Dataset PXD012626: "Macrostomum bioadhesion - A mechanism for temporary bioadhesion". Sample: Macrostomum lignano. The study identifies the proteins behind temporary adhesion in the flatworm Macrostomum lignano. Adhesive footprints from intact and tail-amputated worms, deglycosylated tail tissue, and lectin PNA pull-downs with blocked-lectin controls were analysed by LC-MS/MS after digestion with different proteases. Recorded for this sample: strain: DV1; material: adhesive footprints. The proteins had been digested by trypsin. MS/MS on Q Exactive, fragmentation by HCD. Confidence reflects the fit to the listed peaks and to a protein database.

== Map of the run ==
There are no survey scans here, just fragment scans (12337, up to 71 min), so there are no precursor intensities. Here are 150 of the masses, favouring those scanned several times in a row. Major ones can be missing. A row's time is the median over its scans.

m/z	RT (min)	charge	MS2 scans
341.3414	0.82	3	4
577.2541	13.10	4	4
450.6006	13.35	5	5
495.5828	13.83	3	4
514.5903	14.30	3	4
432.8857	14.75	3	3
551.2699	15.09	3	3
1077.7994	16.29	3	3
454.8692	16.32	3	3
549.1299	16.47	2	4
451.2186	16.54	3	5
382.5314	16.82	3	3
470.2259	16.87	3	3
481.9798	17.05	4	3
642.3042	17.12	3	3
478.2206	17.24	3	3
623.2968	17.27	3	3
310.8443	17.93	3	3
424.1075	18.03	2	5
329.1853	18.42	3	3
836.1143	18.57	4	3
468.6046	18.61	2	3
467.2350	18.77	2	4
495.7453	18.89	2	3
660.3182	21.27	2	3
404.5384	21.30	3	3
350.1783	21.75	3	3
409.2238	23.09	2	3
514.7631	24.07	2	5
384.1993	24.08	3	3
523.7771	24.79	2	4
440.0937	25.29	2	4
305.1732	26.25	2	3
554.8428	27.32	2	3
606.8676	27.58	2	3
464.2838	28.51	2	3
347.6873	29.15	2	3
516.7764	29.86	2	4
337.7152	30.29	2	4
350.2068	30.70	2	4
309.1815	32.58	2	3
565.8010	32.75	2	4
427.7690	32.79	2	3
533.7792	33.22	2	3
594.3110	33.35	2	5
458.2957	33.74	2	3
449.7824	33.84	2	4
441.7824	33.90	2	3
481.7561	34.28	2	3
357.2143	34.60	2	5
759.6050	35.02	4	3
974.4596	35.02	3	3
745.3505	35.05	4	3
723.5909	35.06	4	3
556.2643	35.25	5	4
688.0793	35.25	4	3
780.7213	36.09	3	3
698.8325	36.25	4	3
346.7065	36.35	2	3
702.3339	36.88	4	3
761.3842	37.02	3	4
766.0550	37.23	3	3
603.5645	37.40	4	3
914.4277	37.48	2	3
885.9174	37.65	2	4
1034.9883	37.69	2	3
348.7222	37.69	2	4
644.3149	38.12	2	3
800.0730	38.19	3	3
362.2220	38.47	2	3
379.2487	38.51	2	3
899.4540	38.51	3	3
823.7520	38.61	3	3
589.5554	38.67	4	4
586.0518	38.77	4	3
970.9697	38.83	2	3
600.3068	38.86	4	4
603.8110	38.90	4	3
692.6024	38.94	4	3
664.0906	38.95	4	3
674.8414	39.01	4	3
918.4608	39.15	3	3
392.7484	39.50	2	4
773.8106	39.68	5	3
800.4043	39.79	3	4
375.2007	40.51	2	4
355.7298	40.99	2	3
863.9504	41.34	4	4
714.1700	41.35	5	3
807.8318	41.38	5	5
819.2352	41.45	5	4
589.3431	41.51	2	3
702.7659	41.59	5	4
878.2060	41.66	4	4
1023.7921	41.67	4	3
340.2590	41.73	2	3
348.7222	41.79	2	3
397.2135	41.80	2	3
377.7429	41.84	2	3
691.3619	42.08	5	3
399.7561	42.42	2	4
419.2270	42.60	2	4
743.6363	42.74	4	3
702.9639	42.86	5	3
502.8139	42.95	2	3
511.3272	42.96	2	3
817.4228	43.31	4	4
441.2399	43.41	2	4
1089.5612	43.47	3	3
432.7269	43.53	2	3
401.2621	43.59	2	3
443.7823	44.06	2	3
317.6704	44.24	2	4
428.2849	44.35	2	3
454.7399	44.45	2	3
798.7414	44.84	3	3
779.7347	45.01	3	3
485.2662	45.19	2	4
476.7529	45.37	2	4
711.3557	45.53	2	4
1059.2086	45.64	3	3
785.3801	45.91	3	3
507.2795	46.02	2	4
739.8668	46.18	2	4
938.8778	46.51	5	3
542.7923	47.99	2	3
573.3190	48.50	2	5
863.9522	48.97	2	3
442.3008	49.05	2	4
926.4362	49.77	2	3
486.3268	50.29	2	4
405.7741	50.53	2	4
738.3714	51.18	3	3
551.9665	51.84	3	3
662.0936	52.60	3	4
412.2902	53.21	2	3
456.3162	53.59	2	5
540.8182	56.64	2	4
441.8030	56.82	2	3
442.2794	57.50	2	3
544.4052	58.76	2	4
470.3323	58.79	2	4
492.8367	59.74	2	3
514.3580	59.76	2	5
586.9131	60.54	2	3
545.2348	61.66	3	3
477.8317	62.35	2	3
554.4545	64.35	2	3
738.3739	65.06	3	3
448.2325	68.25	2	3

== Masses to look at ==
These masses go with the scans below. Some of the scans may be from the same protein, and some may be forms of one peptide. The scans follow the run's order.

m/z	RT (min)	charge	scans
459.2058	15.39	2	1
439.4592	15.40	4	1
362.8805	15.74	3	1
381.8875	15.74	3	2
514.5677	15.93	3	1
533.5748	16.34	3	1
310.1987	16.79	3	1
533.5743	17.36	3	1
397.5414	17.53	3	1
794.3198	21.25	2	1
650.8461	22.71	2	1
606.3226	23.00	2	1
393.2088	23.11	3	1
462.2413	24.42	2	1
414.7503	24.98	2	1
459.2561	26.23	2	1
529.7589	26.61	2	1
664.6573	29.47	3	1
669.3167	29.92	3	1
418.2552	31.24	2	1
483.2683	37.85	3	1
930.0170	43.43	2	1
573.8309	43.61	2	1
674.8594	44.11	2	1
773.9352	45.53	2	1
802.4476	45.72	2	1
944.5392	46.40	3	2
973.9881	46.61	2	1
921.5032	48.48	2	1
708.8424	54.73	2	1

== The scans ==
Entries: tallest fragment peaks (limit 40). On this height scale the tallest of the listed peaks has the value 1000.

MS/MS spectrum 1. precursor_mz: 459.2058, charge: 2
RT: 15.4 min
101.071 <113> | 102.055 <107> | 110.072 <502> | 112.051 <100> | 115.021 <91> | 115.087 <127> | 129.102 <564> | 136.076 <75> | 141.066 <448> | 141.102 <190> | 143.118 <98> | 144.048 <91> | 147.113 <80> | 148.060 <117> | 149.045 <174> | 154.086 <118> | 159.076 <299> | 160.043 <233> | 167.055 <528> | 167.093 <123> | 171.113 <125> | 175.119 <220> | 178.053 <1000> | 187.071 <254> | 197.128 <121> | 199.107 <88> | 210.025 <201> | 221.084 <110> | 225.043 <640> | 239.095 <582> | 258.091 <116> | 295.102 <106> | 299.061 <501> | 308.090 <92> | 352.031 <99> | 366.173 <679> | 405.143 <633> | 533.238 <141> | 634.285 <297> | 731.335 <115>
Interpretation: ADPTKPC[Carbamidomethyl]E - 99%
Peak annotations: 102.055 = E immonium, 148.060 = y1+, 159.076 = a2+, 187.071 = b2+, 308.090 = y2+, 366.173 = y6++, 405.143 = y3+, 533.238 = y4+, 634.285 = y5+, 731.335 = y6+

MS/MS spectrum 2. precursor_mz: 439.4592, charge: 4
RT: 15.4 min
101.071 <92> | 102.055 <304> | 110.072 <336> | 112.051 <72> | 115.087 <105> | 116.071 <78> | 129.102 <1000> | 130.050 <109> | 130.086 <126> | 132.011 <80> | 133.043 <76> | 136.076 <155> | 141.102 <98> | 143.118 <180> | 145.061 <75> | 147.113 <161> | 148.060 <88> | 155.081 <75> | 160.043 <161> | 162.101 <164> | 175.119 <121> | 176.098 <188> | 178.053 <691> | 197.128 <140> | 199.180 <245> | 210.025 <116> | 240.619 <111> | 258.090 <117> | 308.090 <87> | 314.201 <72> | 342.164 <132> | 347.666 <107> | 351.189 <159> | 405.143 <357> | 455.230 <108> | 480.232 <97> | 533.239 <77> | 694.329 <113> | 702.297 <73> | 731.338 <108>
Interpretation: [Carbamidomethyl]-RHEVDKSDPTKPC[Carbamidomethyl]E - 45% / RH[Carbamidomethyl]EVDKSDPTKPC[Carbamidomethyl]E - 30% / something else - 25%
The fragments leave the site open.
Peak annotations (first sequence): 102.055 = E immonium, 110.072 = H immonium, 130.050 = y1-H2O+, 133.043 = C(cam) immonium, 148.060 = y1+, 176.098 = b2++, 240.619 = b3++, 308.090 = y2+, 342.164 = b8+++, 347.666 = b5++, 351.189 = b2+, 405.143 = y3+, 455.230 = b7++, 480.232 = b3+, 533.239 = y4+, 694.329 = b5+, 731.338 = y6+

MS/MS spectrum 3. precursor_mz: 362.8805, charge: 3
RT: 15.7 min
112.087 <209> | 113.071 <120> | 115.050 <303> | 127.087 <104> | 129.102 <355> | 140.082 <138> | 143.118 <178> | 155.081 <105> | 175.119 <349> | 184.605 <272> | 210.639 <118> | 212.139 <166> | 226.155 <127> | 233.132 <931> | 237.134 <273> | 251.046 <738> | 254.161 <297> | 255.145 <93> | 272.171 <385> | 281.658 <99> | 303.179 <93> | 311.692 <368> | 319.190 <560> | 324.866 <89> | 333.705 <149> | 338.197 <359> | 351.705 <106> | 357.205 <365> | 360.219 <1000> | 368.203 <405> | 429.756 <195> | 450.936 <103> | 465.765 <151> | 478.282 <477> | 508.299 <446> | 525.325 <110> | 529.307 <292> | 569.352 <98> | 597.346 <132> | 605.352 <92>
Interpretation: GGPRPPPRPR - 99%
Peak annotations: 112.087 = R-NH3 immonium, 115.050 = b2+, 127.087 = int GP-CO, 155.081 = int GP, 175.119 = y1+, 184.605 = b4++, 233.132 = b5++, 254.161 = y2-H2O+, 255.145 = y2-NH3+, 272.171 = y2+, 281.658 = b6++, 303.179 = y5-NH3++, 311.692 = y5++, 324.866 = y8+++, 351.705 = y6-NH3++, 357.205 = precursor-NH3+++, 360.219 = y6++, 368.203 = b4+, 429.756 = y7-NH3++, 478.282 = y8-NH3++, 508.299 = y4-NH3+, 525.325 = y4+, 605.352 = y5-NH3+

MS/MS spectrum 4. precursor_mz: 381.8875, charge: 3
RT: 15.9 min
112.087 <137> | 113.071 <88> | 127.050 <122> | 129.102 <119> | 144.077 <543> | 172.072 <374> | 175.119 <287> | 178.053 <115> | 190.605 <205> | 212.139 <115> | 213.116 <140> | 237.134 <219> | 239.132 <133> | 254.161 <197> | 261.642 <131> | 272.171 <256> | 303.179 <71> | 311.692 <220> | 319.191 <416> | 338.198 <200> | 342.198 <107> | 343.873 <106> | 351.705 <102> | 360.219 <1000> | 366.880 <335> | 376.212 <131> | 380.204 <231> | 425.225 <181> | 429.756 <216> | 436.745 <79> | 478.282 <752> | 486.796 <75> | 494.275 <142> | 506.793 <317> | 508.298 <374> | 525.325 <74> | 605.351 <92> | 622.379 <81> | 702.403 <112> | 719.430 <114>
Against scan 3, this peptide measures about 57.02 Da heavier. Shared peaks include scan 3's y1+, y2+, y4+, y5++ and y6++. Moved by the same mass, divided by the ion's charge: scan 3's b2+ to 172.072, b4+ to 425.225, b4++ to 213.116, b5++ to 261.642, y8+++ to 343.873 (y9+++ here).
Interpretation: [Carbamidomethyl]-GGPRPPPRPR - 75% / something else - 25%
Peak annotations: 112.087 = R-NH3 immonium, 144.077 = a2+, 172.072 = b2+, 175.119 = y1+, 213.116 = b4++, 254.161 = y2-H2O+, 261.642 = b5++, 272.171 = y2+, 303.179 = y5-NH3++, 311.692 = y5++, 343.873 = y9+++, 351.705 = y6-NH3++, 360.219 = y6++, 376.212 = precursor-NH3+++, 425.225 = b4+, 429.756 = y7-NH3++, 436.745 = b8++, 478.282 = y8-NH3++, 486.796 = y8++, 506.793 = y9-NH3++, 508.298 = y4-NH3+, 525.325 = y4+, 605.351 = y5-NH3+, 622.379 = y5+, 702.403 = y6-NH3+, 719.430 = y6+

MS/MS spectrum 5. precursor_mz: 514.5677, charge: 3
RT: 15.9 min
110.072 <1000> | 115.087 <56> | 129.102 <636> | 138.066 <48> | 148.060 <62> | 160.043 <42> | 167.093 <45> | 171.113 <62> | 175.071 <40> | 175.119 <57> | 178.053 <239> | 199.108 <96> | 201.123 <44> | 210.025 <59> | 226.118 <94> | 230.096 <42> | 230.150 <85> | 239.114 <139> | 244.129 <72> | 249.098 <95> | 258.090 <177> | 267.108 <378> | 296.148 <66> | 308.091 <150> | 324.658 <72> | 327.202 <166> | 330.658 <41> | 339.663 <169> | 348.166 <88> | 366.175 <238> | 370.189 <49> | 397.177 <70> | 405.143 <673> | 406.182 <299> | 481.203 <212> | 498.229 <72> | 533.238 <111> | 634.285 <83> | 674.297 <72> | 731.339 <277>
Interpretation: HEVDKSDPTKPC[Carbamidomethyl]E - 99%
Peak annotations: 110.072 = H immonium, 148.060 = y1+, 171.113 = int PT-CO, 199.108 = int PT, 230.096 = int PC[Carbamidomethyl]-CO, 230.150 = int TK, 239.114 = a2+, 244.129 = int DK, 249.098 = b2-H2O+, 258.090 = int PC[Carbamidomethyl], 267.108 = b2+, 296.148 = b5-H2O++, 308.091 = y2+, 327.202 = int PTK, 339.663 = b6-H2O++, 348.166 = b3-H2O+, 366.175 = b3+, 397.177 = b7-H2O++, 405.143 = y3+, 406.182 = b7++, 481.203 = b4+, 533.238 = y4+, 634.285 = y5+, 731.339 = y6+

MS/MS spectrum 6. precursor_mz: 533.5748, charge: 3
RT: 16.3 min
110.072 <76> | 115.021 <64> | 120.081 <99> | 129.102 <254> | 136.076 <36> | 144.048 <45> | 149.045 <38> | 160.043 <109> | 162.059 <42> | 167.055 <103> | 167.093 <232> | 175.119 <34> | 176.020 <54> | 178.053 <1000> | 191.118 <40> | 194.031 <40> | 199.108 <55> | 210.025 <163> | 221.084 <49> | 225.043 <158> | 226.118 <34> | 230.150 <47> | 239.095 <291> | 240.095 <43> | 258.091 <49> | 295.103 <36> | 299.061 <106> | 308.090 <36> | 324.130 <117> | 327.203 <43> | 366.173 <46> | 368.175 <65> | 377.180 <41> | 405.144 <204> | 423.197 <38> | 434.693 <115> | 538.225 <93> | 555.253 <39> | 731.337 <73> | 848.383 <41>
Compared with scan 5, the neutral mass is about 57.02 Da heavier. Shared peaks include that scan's y2+, y3+ and y6+. Moved by the same mass, divided by the ion's charge: that scan's b2+ to 324.130, b3+ to 423.197, b4+ to 538.225, b7++ to 434.693.
Interpretation: [Carbamidomethyl]-HEVDKSDPTKPC[Carbamidomethyl]E - 50% / H[Carbamidomethyl]EVDKSDPTKPC[Carbamidomethyl]E - 20% / something else - 30%
The fragments leave the site open.
Peak annotations (first sequence): 110.072 = H immonium, 167.093 = a1+, 308.090 = y2+, 324.130 = b2+, 327.203 = int PTK, 366.173 = y6++, 368.175 = b6-H2O++, 377.180 = b6++, 405.144 = y3+, 423.197 = b3+, 434.693 = b7++, 538.225 = b4+, 731.337 = y6+

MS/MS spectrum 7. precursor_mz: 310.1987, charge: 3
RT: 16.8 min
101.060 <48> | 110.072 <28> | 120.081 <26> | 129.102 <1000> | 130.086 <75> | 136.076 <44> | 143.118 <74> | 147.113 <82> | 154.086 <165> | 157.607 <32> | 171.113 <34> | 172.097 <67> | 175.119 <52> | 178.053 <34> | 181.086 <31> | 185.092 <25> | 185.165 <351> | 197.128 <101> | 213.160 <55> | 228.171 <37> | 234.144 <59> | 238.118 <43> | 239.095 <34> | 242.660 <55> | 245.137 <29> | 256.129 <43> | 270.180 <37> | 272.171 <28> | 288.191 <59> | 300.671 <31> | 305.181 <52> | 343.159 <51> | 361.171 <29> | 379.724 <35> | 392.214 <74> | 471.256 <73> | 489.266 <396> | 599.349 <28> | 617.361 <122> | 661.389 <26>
Interpretation: VLVKPSASK - 99%
Peak annotations: 129.102 = y1-H2O+, 130.086 = y1-NH3+, 147.113 = y1+, 185.165 = a2+, 213.160 = b2+, 234.144 = y2+, 238.118 = int PSA-H2O, 245.137 = y5++, 256.129 = int PSA, 300.671 = y6-NH3++, 305.181 = y3+, 343.159 = int PSAS, 392.214 = y4+, 471.256 = y5-H2O+, 489.266 = y5+, 599.349 = y6-H2O+, 617.361 = y6+

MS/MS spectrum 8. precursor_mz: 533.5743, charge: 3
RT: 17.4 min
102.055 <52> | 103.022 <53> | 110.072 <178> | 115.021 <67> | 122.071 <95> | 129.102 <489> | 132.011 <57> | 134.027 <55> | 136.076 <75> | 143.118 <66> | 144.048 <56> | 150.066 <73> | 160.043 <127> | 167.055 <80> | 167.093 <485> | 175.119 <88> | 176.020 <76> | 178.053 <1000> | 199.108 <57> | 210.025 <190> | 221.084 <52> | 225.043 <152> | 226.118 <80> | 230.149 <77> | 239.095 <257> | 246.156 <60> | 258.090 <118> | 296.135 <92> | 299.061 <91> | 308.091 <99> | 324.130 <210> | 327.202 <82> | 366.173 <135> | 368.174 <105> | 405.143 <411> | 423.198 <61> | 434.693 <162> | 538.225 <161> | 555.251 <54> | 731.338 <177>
Interpretation: [Carbamidomethyl]-HEVDKSDPTKPC[Carbamidomethyl]E - 35% / H[Carbamidomethyl]EVDKSDPTKPC[Carbamidomethyl]E - 35% / something else - 30%
The fragments leave the site open.
Peak annotations (first sequence): 102.055 = E immonium, 110.072 = H immonium, 167.093 = a1+, 296.135 = a2+, 308.091 = y2+, 324.130 = b2+, 327.202 = int PTK, 366.173 = y6++, 368.174 = b6-H2O++, 405.143 = y3+, 423.198 = b3+, 434.693 = b7++, 538.225 = b4+, 731.338 = y6+

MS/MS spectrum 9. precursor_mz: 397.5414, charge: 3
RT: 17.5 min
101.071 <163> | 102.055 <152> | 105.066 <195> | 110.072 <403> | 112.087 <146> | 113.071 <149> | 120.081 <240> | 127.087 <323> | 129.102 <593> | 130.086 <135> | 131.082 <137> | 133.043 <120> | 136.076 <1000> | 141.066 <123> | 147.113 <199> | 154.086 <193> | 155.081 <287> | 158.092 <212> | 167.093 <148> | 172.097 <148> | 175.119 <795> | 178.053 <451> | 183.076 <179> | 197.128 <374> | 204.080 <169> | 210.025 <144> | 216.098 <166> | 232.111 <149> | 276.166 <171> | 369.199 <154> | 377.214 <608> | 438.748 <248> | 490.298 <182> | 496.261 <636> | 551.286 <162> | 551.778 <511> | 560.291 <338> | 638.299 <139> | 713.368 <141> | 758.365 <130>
Interpretation: AQDRETLTTR - 99%
Peak annotations: 101.071 = Q immonium, 102.055 = E immonium, 112.087 = R-NH3 immonium, 158.092 = y1-NH3+, 175.119 = y1+, 183.076 = b2-NH3+, 276.166 = y2+, 377.214 = y3+, 438.748 = y7++, 490.298 = y4+, 496.261 = y8++, 551.286 = y9-H2O++, 551.778 = y9-NH3++, 560.291 = y9++

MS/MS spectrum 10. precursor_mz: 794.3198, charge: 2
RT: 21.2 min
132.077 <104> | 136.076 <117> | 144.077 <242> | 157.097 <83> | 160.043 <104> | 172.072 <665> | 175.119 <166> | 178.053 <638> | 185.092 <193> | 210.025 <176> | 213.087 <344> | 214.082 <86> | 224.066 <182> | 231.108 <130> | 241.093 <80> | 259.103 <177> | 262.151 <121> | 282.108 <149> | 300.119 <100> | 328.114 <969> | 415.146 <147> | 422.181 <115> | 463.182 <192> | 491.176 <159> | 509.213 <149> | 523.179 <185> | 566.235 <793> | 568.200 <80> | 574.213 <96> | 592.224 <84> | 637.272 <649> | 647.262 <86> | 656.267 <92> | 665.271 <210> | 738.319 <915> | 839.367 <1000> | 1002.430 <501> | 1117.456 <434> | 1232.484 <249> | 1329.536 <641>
Interpretation: [Carbamidomethyl]-GGSPDDYTTAGSC[Carbamidomethyl]SR - 70% / something else - 30%
Peak annotations: 136.076 = Y immonium, 144.077 = a2+, 157.097 = int SP-CO, 172.072 = b2+, 175.119 = y1+, 185.092 = int SP, 213.087 = int PD, 231.108 = a3+, 241.093 = b3-H2O+, 259.103 = b3+, 262.151 = y2+, 282.108 = int SPD-H2O, 300.119 = int SPD, 328.114 = int PDD, 415.146 = int SPDD, 422.181 = y3+, 491.176 = int PDDY, 509.213 = y4+, 566.235 = y5+, 568.200 = b6-H2O+, 592.224 = int PDDYT, 637.272 = y6+, 656.267 = y12-H2O++, 665.271 = y12++, 738.319 = y7+, 839.367 = y8+, 1002.430 = y9+, 1117.456 = y10+, 1232.484 = y11+, 1329.536 = y12+

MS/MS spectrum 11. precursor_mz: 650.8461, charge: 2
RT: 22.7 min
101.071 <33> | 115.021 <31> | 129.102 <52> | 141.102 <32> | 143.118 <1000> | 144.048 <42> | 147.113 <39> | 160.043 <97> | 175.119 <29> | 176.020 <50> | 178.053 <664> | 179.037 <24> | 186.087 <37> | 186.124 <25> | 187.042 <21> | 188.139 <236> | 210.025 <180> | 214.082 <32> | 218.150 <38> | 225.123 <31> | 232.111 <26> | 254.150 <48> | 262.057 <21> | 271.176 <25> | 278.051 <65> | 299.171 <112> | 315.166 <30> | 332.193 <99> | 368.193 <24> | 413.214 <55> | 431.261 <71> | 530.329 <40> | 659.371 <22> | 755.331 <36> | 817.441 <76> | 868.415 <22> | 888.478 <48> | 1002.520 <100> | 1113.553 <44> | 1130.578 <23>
Interpretation: [Carbamidomethyl]-IQNAGTEVVNAK - 90%
Peak annotations: 101.071 = Q immonium, 129.102 = y1-H2O+, 143.118 = a1+, 147.113 = y1+, 186.087 = int NA, 218.150 = y2+, 271.176 = a2+, 299.171 = b2+, 315.166 = y3-NH3+, 332.193 = y3+, 413.214 = b3+, 431.261 = y4+, 530.329 = y5+, 659.371 = y6+, 817.441 = y8+, 888.478 = y9+, 1002.520 = y10+, 1113.553 = y11-NH3+, 1130.578 = y11+

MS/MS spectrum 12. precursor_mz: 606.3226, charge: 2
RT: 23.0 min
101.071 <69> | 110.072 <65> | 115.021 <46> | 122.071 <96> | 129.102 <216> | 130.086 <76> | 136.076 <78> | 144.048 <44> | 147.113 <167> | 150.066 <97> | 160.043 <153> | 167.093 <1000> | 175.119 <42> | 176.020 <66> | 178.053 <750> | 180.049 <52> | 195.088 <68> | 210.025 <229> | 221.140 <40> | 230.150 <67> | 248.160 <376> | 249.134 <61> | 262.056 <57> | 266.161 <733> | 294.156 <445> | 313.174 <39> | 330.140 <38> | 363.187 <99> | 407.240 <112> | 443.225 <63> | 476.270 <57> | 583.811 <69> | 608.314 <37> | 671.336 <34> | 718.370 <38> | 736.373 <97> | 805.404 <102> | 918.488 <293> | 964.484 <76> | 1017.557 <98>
Interpretation: H[Carbamidomethyl]VISNQLDTK - 45% / [Carbamidomethyl]-HVISNQLDTK - 40%
The fragments leave the site open.
Peak annotations (first sequence): 101.071 = Q immonium, 110.072 = H immonium, 129.102 = y1-H2O+, 130.086 = y1-NH3+, 147.113 = y1+, 167.093 = a1+, 230.150 = y2-H2O+, 248.160 = y2+, 266.161 = a2+, 294.156 = b2+, 330.140 = int SNQ, 363.187 = y3+, 407.240 = b3+, 443.225 = int ISNQ, 476.270 = y4+, 608.314 = b5+, 718.370 = y6+, 736.373 = b6+, 805.404 = y7+, 918.488 = y8+, 964.484 = b8+, 1017.557 = y9+

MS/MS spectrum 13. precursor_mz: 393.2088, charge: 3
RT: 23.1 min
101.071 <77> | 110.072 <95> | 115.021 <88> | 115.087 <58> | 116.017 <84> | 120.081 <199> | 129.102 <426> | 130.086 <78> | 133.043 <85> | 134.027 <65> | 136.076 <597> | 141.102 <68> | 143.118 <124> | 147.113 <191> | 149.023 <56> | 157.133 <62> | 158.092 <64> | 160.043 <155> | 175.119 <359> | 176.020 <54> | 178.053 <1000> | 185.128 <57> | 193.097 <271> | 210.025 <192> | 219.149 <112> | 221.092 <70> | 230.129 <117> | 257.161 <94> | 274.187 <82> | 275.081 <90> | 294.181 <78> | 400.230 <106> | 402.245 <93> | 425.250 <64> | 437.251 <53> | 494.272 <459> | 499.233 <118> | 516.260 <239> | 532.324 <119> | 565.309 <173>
Interpretation: KLNC[Carbamidomethyl]PAGYVR - 99%
Peak annotations: 133.043 = C(cam) immonium, 136.076 = Y immonium, 158.092 = y1-NH3+, 175.119 = y1+, 257.161 = y2-NH3+, 274.187 = y2+, 437.251 = y3+, 494.272 = y4+, 499.233 = b4-NH3+, 516.260 = b4+, 565.309 = y5+

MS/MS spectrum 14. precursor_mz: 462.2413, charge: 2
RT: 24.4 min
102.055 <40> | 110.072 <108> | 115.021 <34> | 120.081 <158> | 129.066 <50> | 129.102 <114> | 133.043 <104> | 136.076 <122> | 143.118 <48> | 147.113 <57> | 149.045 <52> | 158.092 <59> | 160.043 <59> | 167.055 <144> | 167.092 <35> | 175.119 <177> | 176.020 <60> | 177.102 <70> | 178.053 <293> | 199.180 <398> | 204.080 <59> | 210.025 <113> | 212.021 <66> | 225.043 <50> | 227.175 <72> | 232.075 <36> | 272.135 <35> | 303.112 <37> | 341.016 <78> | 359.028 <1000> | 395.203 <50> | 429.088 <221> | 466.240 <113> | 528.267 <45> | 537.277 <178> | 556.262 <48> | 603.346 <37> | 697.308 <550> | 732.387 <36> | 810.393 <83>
Interpretation: IIC[Carbamidomethyl]AAGYR - 99%
Peak annotations: 133.043 = C(cam) immonium, 136.076 = Y immonium, 158.092 = y1-NH3+, 175.119 = y1+, 199.180 = a2+, 227.175 = b2+, 303.112 = int C[Carbamidomethyl]AA, 395.203 = y3+, 466.240 = y4+, 537.277 = y5+, 697.308 = y6+, 810.393 = y7+

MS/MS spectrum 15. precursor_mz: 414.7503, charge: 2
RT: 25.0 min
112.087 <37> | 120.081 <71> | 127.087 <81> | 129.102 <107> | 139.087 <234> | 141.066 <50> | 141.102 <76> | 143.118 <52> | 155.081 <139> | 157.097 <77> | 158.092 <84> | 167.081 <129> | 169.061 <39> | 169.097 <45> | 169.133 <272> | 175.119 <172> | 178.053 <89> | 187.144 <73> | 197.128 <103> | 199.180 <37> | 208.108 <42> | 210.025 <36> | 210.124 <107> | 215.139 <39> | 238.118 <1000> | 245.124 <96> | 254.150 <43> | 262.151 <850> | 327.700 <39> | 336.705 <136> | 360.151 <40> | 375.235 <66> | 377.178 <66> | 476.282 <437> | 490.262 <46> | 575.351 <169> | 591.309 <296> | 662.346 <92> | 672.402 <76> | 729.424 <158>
Interpretation: VGPVTISR - 99%
Peak annotations: 112.087 = R-NH3 immonium, 127.087 = int GP-CO, 129.102 = a2+, 139.087 = b2-H2O+, 155.081 = int GP, 157.097 = b2+, 158.092 = y1-NH3+, 169.133 = int PV-CO, 175.119 = y1+, 187.144 = int TI-CO, 197.128 = int PV, 215.139 = int TI, 245.124 = y2-NH3+, 254.150 = b3+, 262.151 = y2+, 327.700 = y6-H2O++, 336.705 = y6++, 375.235 = y3+, 476.282 = y4+, 575.351 = y5+, 672.402 = y6+, 729.424 = y7+

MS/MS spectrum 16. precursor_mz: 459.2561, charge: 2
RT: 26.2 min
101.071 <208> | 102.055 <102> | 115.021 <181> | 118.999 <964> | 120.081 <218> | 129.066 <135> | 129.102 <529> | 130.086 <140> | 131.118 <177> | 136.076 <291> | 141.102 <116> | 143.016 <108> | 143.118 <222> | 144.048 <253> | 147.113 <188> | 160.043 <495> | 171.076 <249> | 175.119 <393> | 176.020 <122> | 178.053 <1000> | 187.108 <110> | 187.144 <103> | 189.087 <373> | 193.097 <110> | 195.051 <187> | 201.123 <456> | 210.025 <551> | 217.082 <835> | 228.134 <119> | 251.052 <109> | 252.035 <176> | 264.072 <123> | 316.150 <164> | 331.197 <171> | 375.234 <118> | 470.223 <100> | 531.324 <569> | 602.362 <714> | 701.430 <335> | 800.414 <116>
Interpretation: TDVAGVISR - 99%
Peak annotations: 175.119 = y1+, 189.087 = a2+, 217.082 = b2+, 228.134 = int VAG, 316.150 = b3+, 375.234 = y3+, 531.324 = y5+, 602.362 = y6+, 701.430 = y7+

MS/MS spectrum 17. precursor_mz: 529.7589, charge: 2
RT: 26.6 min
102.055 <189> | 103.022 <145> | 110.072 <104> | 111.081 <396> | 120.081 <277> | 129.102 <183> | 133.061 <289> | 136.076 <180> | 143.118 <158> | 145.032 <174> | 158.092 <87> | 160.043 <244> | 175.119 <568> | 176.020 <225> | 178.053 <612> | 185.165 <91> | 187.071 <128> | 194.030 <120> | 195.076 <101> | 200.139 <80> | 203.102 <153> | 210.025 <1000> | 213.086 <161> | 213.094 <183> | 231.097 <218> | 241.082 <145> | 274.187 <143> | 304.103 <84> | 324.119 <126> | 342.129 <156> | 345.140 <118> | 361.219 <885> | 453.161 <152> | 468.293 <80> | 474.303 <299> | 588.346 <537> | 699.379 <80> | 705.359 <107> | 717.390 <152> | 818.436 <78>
Interpretation: [Gln->pyro-Glu]-QETENISVR - 99%
Peak annotations: 102.055 = E immonium, 158.092 = y1-NH3+, 175.119 = y1+, 213.086 = a2+, 241.082 = b2+, 274.187 = y2+, 324.119 = b3-H2O+, 342.129 = b3+, 345.140 = int TEN, 361.219 = y3+, 453.161 = b4-H2O+, 474.303 = y4+, 588.346 = y5+, 699.379 = y6-H2O+, 717.390 = y6+, 818.436 = y7+

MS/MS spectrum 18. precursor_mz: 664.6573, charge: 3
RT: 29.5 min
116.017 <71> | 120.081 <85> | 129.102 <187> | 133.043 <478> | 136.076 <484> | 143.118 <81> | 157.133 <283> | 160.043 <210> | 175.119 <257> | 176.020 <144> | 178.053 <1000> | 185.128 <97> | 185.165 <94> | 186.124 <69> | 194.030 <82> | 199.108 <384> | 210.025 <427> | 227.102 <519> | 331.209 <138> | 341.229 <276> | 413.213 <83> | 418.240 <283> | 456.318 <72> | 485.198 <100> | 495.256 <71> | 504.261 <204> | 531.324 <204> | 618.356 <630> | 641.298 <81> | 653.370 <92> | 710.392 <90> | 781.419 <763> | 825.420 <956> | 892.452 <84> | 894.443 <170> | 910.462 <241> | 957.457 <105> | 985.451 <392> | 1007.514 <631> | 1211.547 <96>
Interpretation: AIRPTGGGDC[Carbamidomethyl]PEYSLSGVR - 99%
Peak annotations: 133.043 = C(cam) immonium, 136.076 = Y immonium, 157.133 = a2+, 175.119 = y1+, 185.128 = b2+, 199.108 = int PT, 227.102 = int PE, 331.209 = y3+, 341.229 = b3+, 413.213 = b9++, 418.240 = y4+, 485.198 = int PTGGGD, 495.256 = y9-H2O++, 504.261 = y9++, 531.324 = y5+, 618.356 = y6+, 653.370 = b7+, 710.392 = b8+, 781.419 = y7+, 825.420 = b9+, 892.452 = y8-H2O+, 910.462 = y8+, 957.457 = a10+, 985.451 = b10+, 1007.514 = y9+, 1211.547 = b12+

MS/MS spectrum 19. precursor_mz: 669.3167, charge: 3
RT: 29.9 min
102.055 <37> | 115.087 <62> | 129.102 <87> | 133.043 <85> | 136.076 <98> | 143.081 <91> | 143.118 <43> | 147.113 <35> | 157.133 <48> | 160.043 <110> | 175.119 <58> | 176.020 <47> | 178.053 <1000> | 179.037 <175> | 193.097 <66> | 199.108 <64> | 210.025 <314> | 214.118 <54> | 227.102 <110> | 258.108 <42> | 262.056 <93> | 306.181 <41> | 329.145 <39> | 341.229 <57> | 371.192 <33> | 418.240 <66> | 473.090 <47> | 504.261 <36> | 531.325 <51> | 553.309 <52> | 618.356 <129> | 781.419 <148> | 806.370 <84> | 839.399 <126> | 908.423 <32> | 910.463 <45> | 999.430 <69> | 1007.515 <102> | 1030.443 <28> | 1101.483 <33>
Interpretation: AIRPN[Deamidated]GGGDC[Carbamidomethyl]PEYSLSGVR - 95%
Peak annotations: 102.055 = E immonium, 133.043 = C(cam) immonium, 136.076 = Y immonium, 157.133 = a2+, 175.119 = y1+, 341.229 = b3+, 418.240 = y4+, 504.261 = y9++, 531.325 = y5+, 553.309 = b5+, 618.356 = y6+, 781.419 = y7+, 839.399 = b9+, 910.463 = y8+, 999.430 = b10+, 1007.515 = y9+

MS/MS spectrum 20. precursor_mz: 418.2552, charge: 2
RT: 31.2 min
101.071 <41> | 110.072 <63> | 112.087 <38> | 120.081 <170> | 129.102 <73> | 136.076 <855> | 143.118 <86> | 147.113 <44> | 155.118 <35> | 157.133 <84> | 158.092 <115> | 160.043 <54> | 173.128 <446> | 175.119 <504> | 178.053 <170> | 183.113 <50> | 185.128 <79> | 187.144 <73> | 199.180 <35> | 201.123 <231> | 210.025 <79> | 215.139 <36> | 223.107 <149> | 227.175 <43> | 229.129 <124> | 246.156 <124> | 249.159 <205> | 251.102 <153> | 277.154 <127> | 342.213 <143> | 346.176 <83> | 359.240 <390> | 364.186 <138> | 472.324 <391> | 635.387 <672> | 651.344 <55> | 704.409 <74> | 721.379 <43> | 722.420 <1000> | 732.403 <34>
Interpretation: ISYILAR - 99%
Peak annotations: 112.087 = R-NH3 immonium, 136.076 = Y immonium, 157.133 = int LA-CO, 158.092 = y1-NH3+, 173.128 = a2+, 175.119 = y1+, 183.113 = b2-H2O+, 185.128 = int LA, 199.180 = int IL-CO, 201.123 = b2+, 223.107 = int SY-CO, 227.175 = int IL, 229.129 = y2-NH3+, 246.156 = y2+, 249.159 = int YI-CO, 251.102 = int SY, 277.154 = int YI, 342.213 = y3-NH3+, 346.176 = b3-H2O+, 359.240 = y3+, 364.186 = b3+, 472.324 = y4+, 635.387 = y5+, 704.409 = y6-H2O+, 722.420 = y6+

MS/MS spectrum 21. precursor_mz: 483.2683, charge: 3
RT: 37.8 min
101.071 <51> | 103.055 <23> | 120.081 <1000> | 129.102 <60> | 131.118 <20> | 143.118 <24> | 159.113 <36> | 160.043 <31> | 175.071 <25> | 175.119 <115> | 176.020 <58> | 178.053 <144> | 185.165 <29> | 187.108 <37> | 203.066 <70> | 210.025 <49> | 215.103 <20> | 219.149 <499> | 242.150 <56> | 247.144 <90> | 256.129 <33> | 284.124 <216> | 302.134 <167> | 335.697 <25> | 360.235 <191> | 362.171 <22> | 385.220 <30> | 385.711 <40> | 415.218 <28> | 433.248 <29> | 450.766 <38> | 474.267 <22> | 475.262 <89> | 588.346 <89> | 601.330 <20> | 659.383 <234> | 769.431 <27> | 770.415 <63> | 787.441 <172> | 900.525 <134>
Interpretation: FVDSVLQAIDGKR - 99%
Peak annotations: 101.071 = Q immonium, 120.081 = F immonium, 159.113 = int SV-CO, 175.071 = int DS-CO, 175.119 = y1+, 187.108 = int SV, 203.066 = int DS, 215.103 = int VD, 219.149 = a2+, 242.150 = int LQ, 247.144 = b2+, 284.124 = int VDS-H2O, 302.134 = int VDS, 360.235 = y3+, 362.171 = b3+, 385.220 = y7-H2O++, 385.711 = y7-NH3++, 415.218 = int DSVL, 450.766 = y8++, 475.262 = y4+, 588.346 = y5+, 601.330 = y11++, 659.383 = y6+, 769.431 = y7-H2O+, 770.415 = y7-NH3+, 787.441 = y7+, 900.525 = y8+

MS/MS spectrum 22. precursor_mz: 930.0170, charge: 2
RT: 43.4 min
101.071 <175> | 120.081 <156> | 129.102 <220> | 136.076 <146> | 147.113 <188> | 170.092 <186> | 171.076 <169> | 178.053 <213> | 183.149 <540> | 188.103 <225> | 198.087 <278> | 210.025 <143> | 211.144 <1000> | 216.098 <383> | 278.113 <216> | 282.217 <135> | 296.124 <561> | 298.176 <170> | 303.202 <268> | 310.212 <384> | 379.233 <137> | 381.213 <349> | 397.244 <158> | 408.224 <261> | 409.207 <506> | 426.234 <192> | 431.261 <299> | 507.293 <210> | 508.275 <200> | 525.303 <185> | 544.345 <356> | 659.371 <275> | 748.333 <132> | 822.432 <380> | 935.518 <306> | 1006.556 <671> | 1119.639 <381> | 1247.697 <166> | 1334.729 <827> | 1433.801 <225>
Interpretation: QSPLVSQLALYDIQGVK - 99%
Peak annotations: 101.071 = a1+, 129.102 = y1-H2O+, 136.076 = Y immonium, 147.113 = y1+, 183.149 = int PL-CO, 188.103 = a2+, 198.087 = b2-H2O+, 211.144 = int PL, 216.098 = b2+, 296.124 = b3-NH3+, 298.176 = int SPL, 303.202 = y3+, 310.212 = int PLV, 397.244 = int SPLV, 408.224 = b4-H2O+, 409.207 = b4-NH3+, 426.234 = b4+, 431.261 = y4+, 507.293 = b5-H2O+, 508.275 = b5-NH3+, 525.303 = b5+, 544.345 = y5+, 659.371 = y6+, 822.432 = y7+, 935.518 = y8+, 1006.556 = y9+, 1119.639 = y10+, 1247.697 = y11+, 1334.729 = y12+, 1433.801 = y13+

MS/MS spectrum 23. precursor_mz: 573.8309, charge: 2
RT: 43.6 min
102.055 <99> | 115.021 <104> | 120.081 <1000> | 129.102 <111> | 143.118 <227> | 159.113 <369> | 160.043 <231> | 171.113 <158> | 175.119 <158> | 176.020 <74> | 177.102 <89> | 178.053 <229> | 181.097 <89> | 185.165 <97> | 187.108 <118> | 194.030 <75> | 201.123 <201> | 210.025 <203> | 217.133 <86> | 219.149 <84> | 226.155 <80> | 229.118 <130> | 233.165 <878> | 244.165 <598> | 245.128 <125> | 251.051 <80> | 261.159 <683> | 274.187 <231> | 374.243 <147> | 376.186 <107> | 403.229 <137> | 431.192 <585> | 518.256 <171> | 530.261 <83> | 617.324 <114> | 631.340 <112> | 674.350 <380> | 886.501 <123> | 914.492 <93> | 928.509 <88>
Interpretation: FILVPFADPK - 90%
Peak annotations: 120.081 = F immonium, 129.102 = y1-H2O+, 217.133 = int PF-CO, 226.155 = y2-H2O+, 233.165 = a2+, 244.165 = y2+, 245.128 = int PF, 261.159 = b2+, 374.243 = b3+, 431.192 = int PFAD, 674.350 = y6+, 886.501 = y8+

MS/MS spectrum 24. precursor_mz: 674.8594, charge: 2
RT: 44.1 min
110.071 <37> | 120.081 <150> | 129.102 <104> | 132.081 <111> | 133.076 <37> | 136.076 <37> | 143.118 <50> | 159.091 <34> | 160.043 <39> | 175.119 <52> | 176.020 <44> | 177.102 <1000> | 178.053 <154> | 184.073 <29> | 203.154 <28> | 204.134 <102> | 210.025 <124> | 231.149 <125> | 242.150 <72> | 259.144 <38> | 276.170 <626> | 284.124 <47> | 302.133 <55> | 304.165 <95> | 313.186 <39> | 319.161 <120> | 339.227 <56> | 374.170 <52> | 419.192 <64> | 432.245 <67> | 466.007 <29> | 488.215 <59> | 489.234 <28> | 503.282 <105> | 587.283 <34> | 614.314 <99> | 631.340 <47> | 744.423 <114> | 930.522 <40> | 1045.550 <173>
Interpretation: [Carbamidomethyl]-FVDSVLQAIDGK - 70% / something else - 30%
Peak annotations: 120.081 = F immonium, 129.102 = y1-H2O+, 177.102 = a1+, 204.134 = y2+, 242.150 = int LQ, 276.170 = a2+, 302.133 = y3-NH3+, 304.165 = b2+, 313.186 = int LQA, 319.161 = y3+, 419.192 = b3+, 432.245 = y4+, 488.215 = b4-H2O+, 503.282 = y5+, 587.283 = b5-H2O+, 614.314 = y6-NH3+, 631.340 = y6+, 744.423 = y7+, 930.522 = y9+, 1045.550 = y10+

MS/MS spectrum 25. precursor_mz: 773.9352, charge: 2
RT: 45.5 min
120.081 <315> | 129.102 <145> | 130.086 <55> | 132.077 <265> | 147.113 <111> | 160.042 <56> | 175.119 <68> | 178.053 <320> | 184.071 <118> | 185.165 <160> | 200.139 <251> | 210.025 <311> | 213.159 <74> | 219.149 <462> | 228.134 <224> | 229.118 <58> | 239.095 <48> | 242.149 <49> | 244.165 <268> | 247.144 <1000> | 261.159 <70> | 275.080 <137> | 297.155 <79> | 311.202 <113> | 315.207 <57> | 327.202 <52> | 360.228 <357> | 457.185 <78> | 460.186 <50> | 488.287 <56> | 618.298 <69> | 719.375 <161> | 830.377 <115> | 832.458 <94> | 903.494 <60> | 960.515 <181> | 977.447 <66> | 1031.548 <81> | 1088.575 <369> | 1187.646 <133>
Interpretation: VFLVGAGALGC[Carbamidomethyl]ELLK - 99%
Peak annotations: 120.081 = F immonium, 129.102 = y1-H2O+, 130.086 = y1-NH3+, 147.113 = y1+, 185.165 = int LV-CO, 213.159 = int LV, 219.149 = a2+, 228.134 = int VGA, 242.149 = int GAL, 247.144 = b2+, 261.159 = int FL, 360.228 = b3+, 460.186 = int LGC[Carbamidomethyl]E, 719.375 = y6+, 832.458 = y7+, 903.494 = y8+, 960.515 = y9+, 1031.548 = y10+, 1088.575 = y11+, 1187.646 = y12+

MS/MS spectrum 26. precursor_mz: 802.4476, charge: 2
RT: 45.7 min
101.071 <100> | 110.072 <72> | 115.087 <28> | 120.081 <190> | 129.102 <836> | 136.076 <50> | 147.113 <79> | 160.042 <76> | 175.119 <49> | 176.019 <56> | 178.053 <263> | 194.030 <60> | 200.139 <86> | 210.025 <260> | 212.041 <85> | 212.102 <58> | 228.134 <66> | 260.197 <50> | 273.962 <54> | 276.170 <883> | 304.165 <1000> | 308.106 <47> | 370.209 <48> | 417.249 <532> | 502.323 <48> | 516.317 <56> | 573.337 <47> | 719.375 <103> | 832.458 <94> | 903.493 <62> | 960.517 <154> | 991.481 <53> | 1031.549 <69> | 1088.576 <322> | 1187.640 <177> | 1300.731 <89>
Compared with scan 25, this peptide measures about 57.02 Da heavier. Shared peaks include that scan's y1+, y6+, y7+, y8+, y9+, y10+, y11+ and y12+. Shifted by that mass: scan 25's b2+ to 304.165, b3+ to 417.249.
Interpretation: [Carbamidomethyl]-VFLVGAGALGC[Carbamidomethyl]ELLK - 75% / something else - 25%
Peak annotations: 120.081 = F immonium, 129.102 = a1+, 147.113 = y1+, 228.134 = int VGA, 260.197 = y2+, 276.170 = a2+, 304.165 = b2+, 417.249 = b3+, 502.323 = y4+, 516.317 = b4+, 573.337 = b5+, 719.375 = y6+, 832.458 = y7+, 903.493 = y8+, 960.517 = y9+, 1031.549 = y10+, 1088.576 = y11+, 1187.640 = y12+, 1300.731 = y13+

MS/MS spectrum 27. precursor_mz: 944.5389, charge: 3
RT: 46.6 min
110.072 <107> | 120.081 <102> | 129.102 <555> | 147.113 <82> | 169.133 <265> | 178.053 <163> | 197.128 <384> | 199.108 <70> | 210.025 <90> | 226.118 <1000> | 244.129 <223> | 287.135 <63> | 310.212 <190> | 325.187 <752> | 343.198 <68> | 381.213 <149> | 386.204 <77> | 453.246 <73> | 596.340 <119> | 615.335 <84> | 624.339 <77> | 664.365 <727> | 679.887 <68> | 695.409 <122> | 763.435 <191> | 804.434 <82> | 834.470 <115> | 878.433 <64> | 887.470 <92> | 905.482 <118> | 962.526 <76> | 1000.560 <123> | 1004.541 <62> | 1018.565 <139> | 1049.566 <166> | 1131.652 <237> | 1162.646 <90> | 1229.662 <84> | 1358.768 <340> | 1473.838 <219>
Interpretation: [Carbamidomethyl]-VSVPVIGGHSGVTIIPVISQAVPSVSFK - 40% / something else - 60%
Peak annotations: 110.072 = H immonium, 120.081 = F immonium, 129.102 = a1+, 147.113 = y1+, 169.133 = int VP-CO, 197.128 = int VP, 226.118 = b2-H2O+, 244.129 = b2+, 287.135 = int SQA, 310.212 = int PVI, 325.187 = b3-H2O+, 343.198 = b3+, 381.213 = y3+, 386.204 = int SQAV, 596.340 = int PVISQA, 615.335 = b13-H2O++, 624.339 = b13++, 664.365 = y6+, 679.887 = y13++, 763.435 = y7+, 834.470 = y8+, 962.526 = y9+, 1049.566 = y10+, 1162.646 = y11+, 1229.662 = b13-H2O+, 1358.768 = y13+, 1473.838 = b15+

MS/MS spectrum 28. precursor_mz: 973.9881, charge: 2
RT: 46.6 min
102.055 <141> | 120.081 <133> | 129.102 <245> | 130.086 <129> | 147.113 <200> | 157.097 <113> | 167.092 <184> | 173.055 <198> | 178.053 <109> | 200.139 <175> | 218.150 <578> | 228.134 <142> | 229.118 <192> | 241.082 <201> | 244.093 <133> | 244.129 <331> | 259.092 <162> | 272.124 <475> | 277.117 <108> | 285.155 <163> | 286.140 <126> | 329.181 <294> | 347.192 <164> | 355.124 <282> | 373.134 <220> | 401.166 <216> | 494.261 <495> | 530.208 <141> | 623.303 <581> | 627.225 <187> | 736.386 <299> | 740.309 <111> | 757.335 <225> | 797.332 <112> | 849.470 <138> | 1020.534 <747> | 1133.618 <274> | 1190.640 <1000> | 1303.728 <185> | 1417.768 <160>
Interpretation: DGVEENLGLGNLIEFEAK - 99%
Peak annotations: 102.055 = E immonium, 120.081 = F immonium, 129.102 = y1-H2O+, 130.086 = y1-NH3+, 147.113 = y1+, 157.097 = int GV, 173.055 = b2+, 200.139 = y2-H2O+, 218.150 = y2+, 228.134 = int NL, 229.118 = int VE, 241.082 = int EE-H2O, 244.093 = int EN, 244.129 = a3+, 259.092 = int EE, 272.124 = b3+, 277.117 = int EF, 285.155 = int NLG, 286.140 = int GVE, 329.181 = y3-H2O+, 347.192 = y3+, 355.124 = int EEN-H2O, 373.134 = int EEN, 401.166 = b4+, 494.261 = y4+, 530.208 = b5+, 623.303 = y5+, 627.225 = b6-NH3+, 736.386 = y6+, 740.309 = b7-NH3+, 757.335 = b7+, 797.332 = b8-NH3+, 849.470 = y7+, 1020.534 = y9+, 1133.618 = y10+, 1190.640 = y11+, 1303.728 = y12+, 1417.768 = y13+

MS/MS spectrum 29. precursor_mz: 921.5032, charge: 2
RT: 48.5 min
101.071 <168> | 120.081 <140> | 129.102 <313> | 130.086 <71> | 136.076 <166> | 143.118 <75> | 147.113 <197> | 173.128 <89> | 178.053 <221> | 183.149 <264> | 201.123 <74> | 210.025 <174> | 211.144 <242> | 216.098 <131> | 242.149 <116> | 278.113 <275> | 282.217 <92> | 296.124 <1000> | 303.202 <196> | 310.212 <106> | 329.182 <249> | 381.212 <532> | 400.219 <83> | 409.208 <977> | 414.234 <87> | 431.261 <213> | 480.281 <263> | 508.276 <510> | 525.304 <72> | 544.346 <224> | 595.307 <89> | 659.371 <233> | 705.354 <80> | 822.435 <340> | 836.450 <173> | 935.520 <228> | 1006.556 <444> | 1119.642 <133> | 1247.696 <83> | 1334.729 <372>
Against scan 22, this peptide measures about 17.03 Da lighter. The peaks in common include that scan's y5+, y6+, y7+, y8+, y9+, y10+, y11+ and y12+. Shifted by that mass: that scan's b4+ to 409.208, b5+ to 508.276.
Interpretation: [Gln->pyro-Glu]-QSPLVSQLALYDIQGVK - 99%
Peak annotations: 101.071 = Q immonium, 129.102 = y1-H2O+, 130.086 = y1-NH3+, 136.076 = Y immonium, 147.113 = y1+, 183.149 = int PL-CO, 211.144 = int PL, 216.098 = int SQ, 242.149 = int QL, 278.113 = b3-H2O+, 296.124 = b3+, 303.202 = y3+, 310.212 = int PLV, 329.182 = int SQL, 381.212 = a4+, 400.219 = int SQLA, 409.208 = b4+, 414.234 = y4-NH3+, 431.261 = y4+, 480.281 = a5+, 508.276 = b5+, 525.304 = int PLVSQ, 544.346 = y5+, 595.307 = b6+, 659.371 = y6+, 705.354 = b7-H2O+, 822.435 = y7+, 836.450 = b8+, 935.520 = y8+, 1006.556 = y9+, 1119.642 = y10+, 1247.696 = y11+, 1334.729 = y12+

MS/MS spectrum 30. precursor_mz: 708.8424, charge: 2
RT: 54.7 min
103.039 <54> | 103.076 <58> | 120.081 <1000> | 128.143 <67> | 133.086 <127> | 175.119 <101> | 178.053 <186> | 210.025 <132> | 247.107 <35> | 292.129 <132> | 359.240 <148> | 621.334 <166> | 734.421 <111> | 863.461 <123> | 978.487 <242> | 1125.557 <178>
Interpretation: SGFFDELFDALR - 99%
Peak annotations: 120.081 = F immonium, 175.119 = y1+, 292.129 = b3+, 359.240 = y3+, 621.334 = y5+, 734.421 = y6+, 863.461 = y7+, 978.487 = y8+, 1125.557 = y9+

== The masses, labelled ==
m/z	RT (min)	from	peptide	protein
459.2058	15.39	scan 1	ADPTKPC[Carbamidomethyl]E	a variant or close relative of Uncharacterized protein (A0A267EEH9)
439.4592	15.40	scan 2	[Carbamidomethyl]-RHEVDKSDPTKPC[Carbamidomethyl]E (only a guess)	Uncharacterized protein (A0A267EEH9), if the peptide is right
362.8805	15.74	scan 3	GGPRPPPRPR	VWFA domain-containing protein (A0A267H255)
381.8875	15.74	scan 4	[Carbamidomethyl]-GGPRPPPRPR (uncertain)	VWFA domain-containing protein (A0A267H255), if the peptide is right
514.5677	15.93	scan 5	HEVDKSDPTKPC[Carbamidomethyl]E	Uncharacterized protein (A0A267EEH9)
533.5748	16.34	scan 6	[Carbamidomethyl]-HEVDKSDPTKPC[Carbamidomethyl]E (uncertain)	Uncharacterized protein (A0A267EEH9), if the peptide is right
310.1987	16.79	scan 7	VLVKPSASK	SUEL-type lectin domain-containing protein (A0A267DD95)
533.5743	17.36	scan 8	[Carbamidomethyl]-HEVDKSDPTKPC[Carbamidomethyl]E (only a guess)	Uncharacterized protein (A0A267EEH9), if the peptide is right
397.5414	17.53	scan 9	AQDRETLTTR	Malate dehydrogenase (A0A1I8HS03)
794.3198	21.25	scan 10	[Carbamidomethyl]-GGSPDDYTTAGSC[Carbamidomethyl]SR (uncertain)	Uncharacterized protein (A0A267EEH9), if the peptide is right
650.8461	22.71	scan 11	[Carbamidomethyl]-IQNAGTEVVNAK	Malate dehydrogenase (A0A1I8HS03)
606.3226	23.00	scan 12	H[Carbamidomethyl]VISNQLDTK (site uncertain)	Small ribosomal subunit protein uS13 (A0A1I8F228)
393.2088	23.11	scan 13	KLNC[Carbamidomethyl]PAGYVR	SUEL-type lectin domain-containing protein (A0A267DD95)
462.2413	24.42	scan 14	IIC[Carbamidomethyl]AAGYR	SUEL-type lectin domain-containing protein (A0A267DD95)
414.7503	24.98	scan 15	VGPVTISR	SUEL-type lectin domain-containing protein (A0A267DD95)
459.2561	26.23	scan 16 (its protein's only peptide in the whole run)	TDVAGVISR	UPAR/Ly6 domain-containing protein (A0A267E0Q9) (rests on one peptide)
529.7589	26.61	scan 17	[Gln->pyro-Glu]-QETENISVR	Uncharacterized protein (A0A267EEH9)
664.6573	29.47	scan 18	AIRPTGGGDC[Carbamidomethyl]PEYSLSGVR	a variant or close relative of VWFA domain-containing protein (A0A267H255)
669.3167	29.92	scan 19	AIRPN[Deamidated]GGGDC[Carbamidomethyl]PEYSLSGVR	VWFA domain-containing protein (A0A267H255)
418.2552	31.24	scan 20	ISYILAR	VWFA domain-containing protein (A0A267H255)
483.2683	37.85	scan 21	FVDSVLQAIDGKR	Malate dehydrogenase (A0A1I8HS03)
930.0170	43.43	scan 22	QSPLVSQLALYDIQGVK	a variant or close relative of Malate dehydrogenase (A0A1I8HS03)
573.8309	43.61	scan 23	FILVPFADPK	SUEL-type lectin domain-containing protein (A0A267DD95)
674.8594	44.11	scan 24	[Carbamidomethyl]-FVDSVLQAIDGK (uncertain)	Malate dehydrogenase (A0A1I8HS03), if the peptide is right
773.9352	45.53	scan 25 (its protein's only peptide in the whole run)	VFLVGAGALGC[Carbamidomethyl]ELLK	E1 ubiquitin-activating enzyme (A0A1I8ICF6) (rests on one peptide)
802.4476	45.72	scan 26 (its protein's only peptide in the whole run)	[Carbamidomethyl]-VFLVGAGALGC[Carbamidomethyl]ELLK (uncertain)	E1 ubiquitin-activating enzyme (A0A1I8ICF6), if the peptide is right (rests on one peptide)
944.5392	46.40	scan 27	[Carbamidomethyl]-VSVPVIGGHSGVTIIPVISQAVPSVSFK (only a guess)	Malate dehydrogenase (A0A1I8HS03), if the peptide is right
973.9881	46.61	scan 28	DGVEENLGLGNLIEFEAK	Malate dehydrogenase (A0A1I8HS03)
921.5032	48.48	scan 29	[Gln->pyro-Glu]-QSPLVSQLALYDIQGVK	a variant or close relative of Malate dehydrogenase (A0A1I8HS03)
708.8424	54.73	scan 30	SGFFDELFDALR	Delta-1-pyrroline-5-carboxylate synthase (A0A267FIF3)

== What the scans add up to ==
- Scans 1, 5 and 17: 3 peptides of Uncharacterized protein (BOX15_Mlig017599g1, A0A267EEH9) or of its close relatives. Scans 2, 6, 8 and 10 may belong here too.
- Scans 3, 18, 19 and 20: 4 peptides of VWFA domain-containing protein (BOX15_Mlig025149g2, A0A267H255) or of its close relatives. Scan 4 may belong here too.
- Scans 7, 13, 14, 15 and 23: 5 peptides of SUEL-type lectin domain-containing protein (BOX15_Mlig000911g9, A0A267DD95). These scans cover residues 494-501, 705-714, 920-937 and 1251-1259 of its 3501 residues.
- Scans 9, 11, 21, 22, 28 and 29: 5 peptides of Malate dehydrogenase (A0A1I8HS03) or of its close relatives. Scans 24 and 27 may belong here too.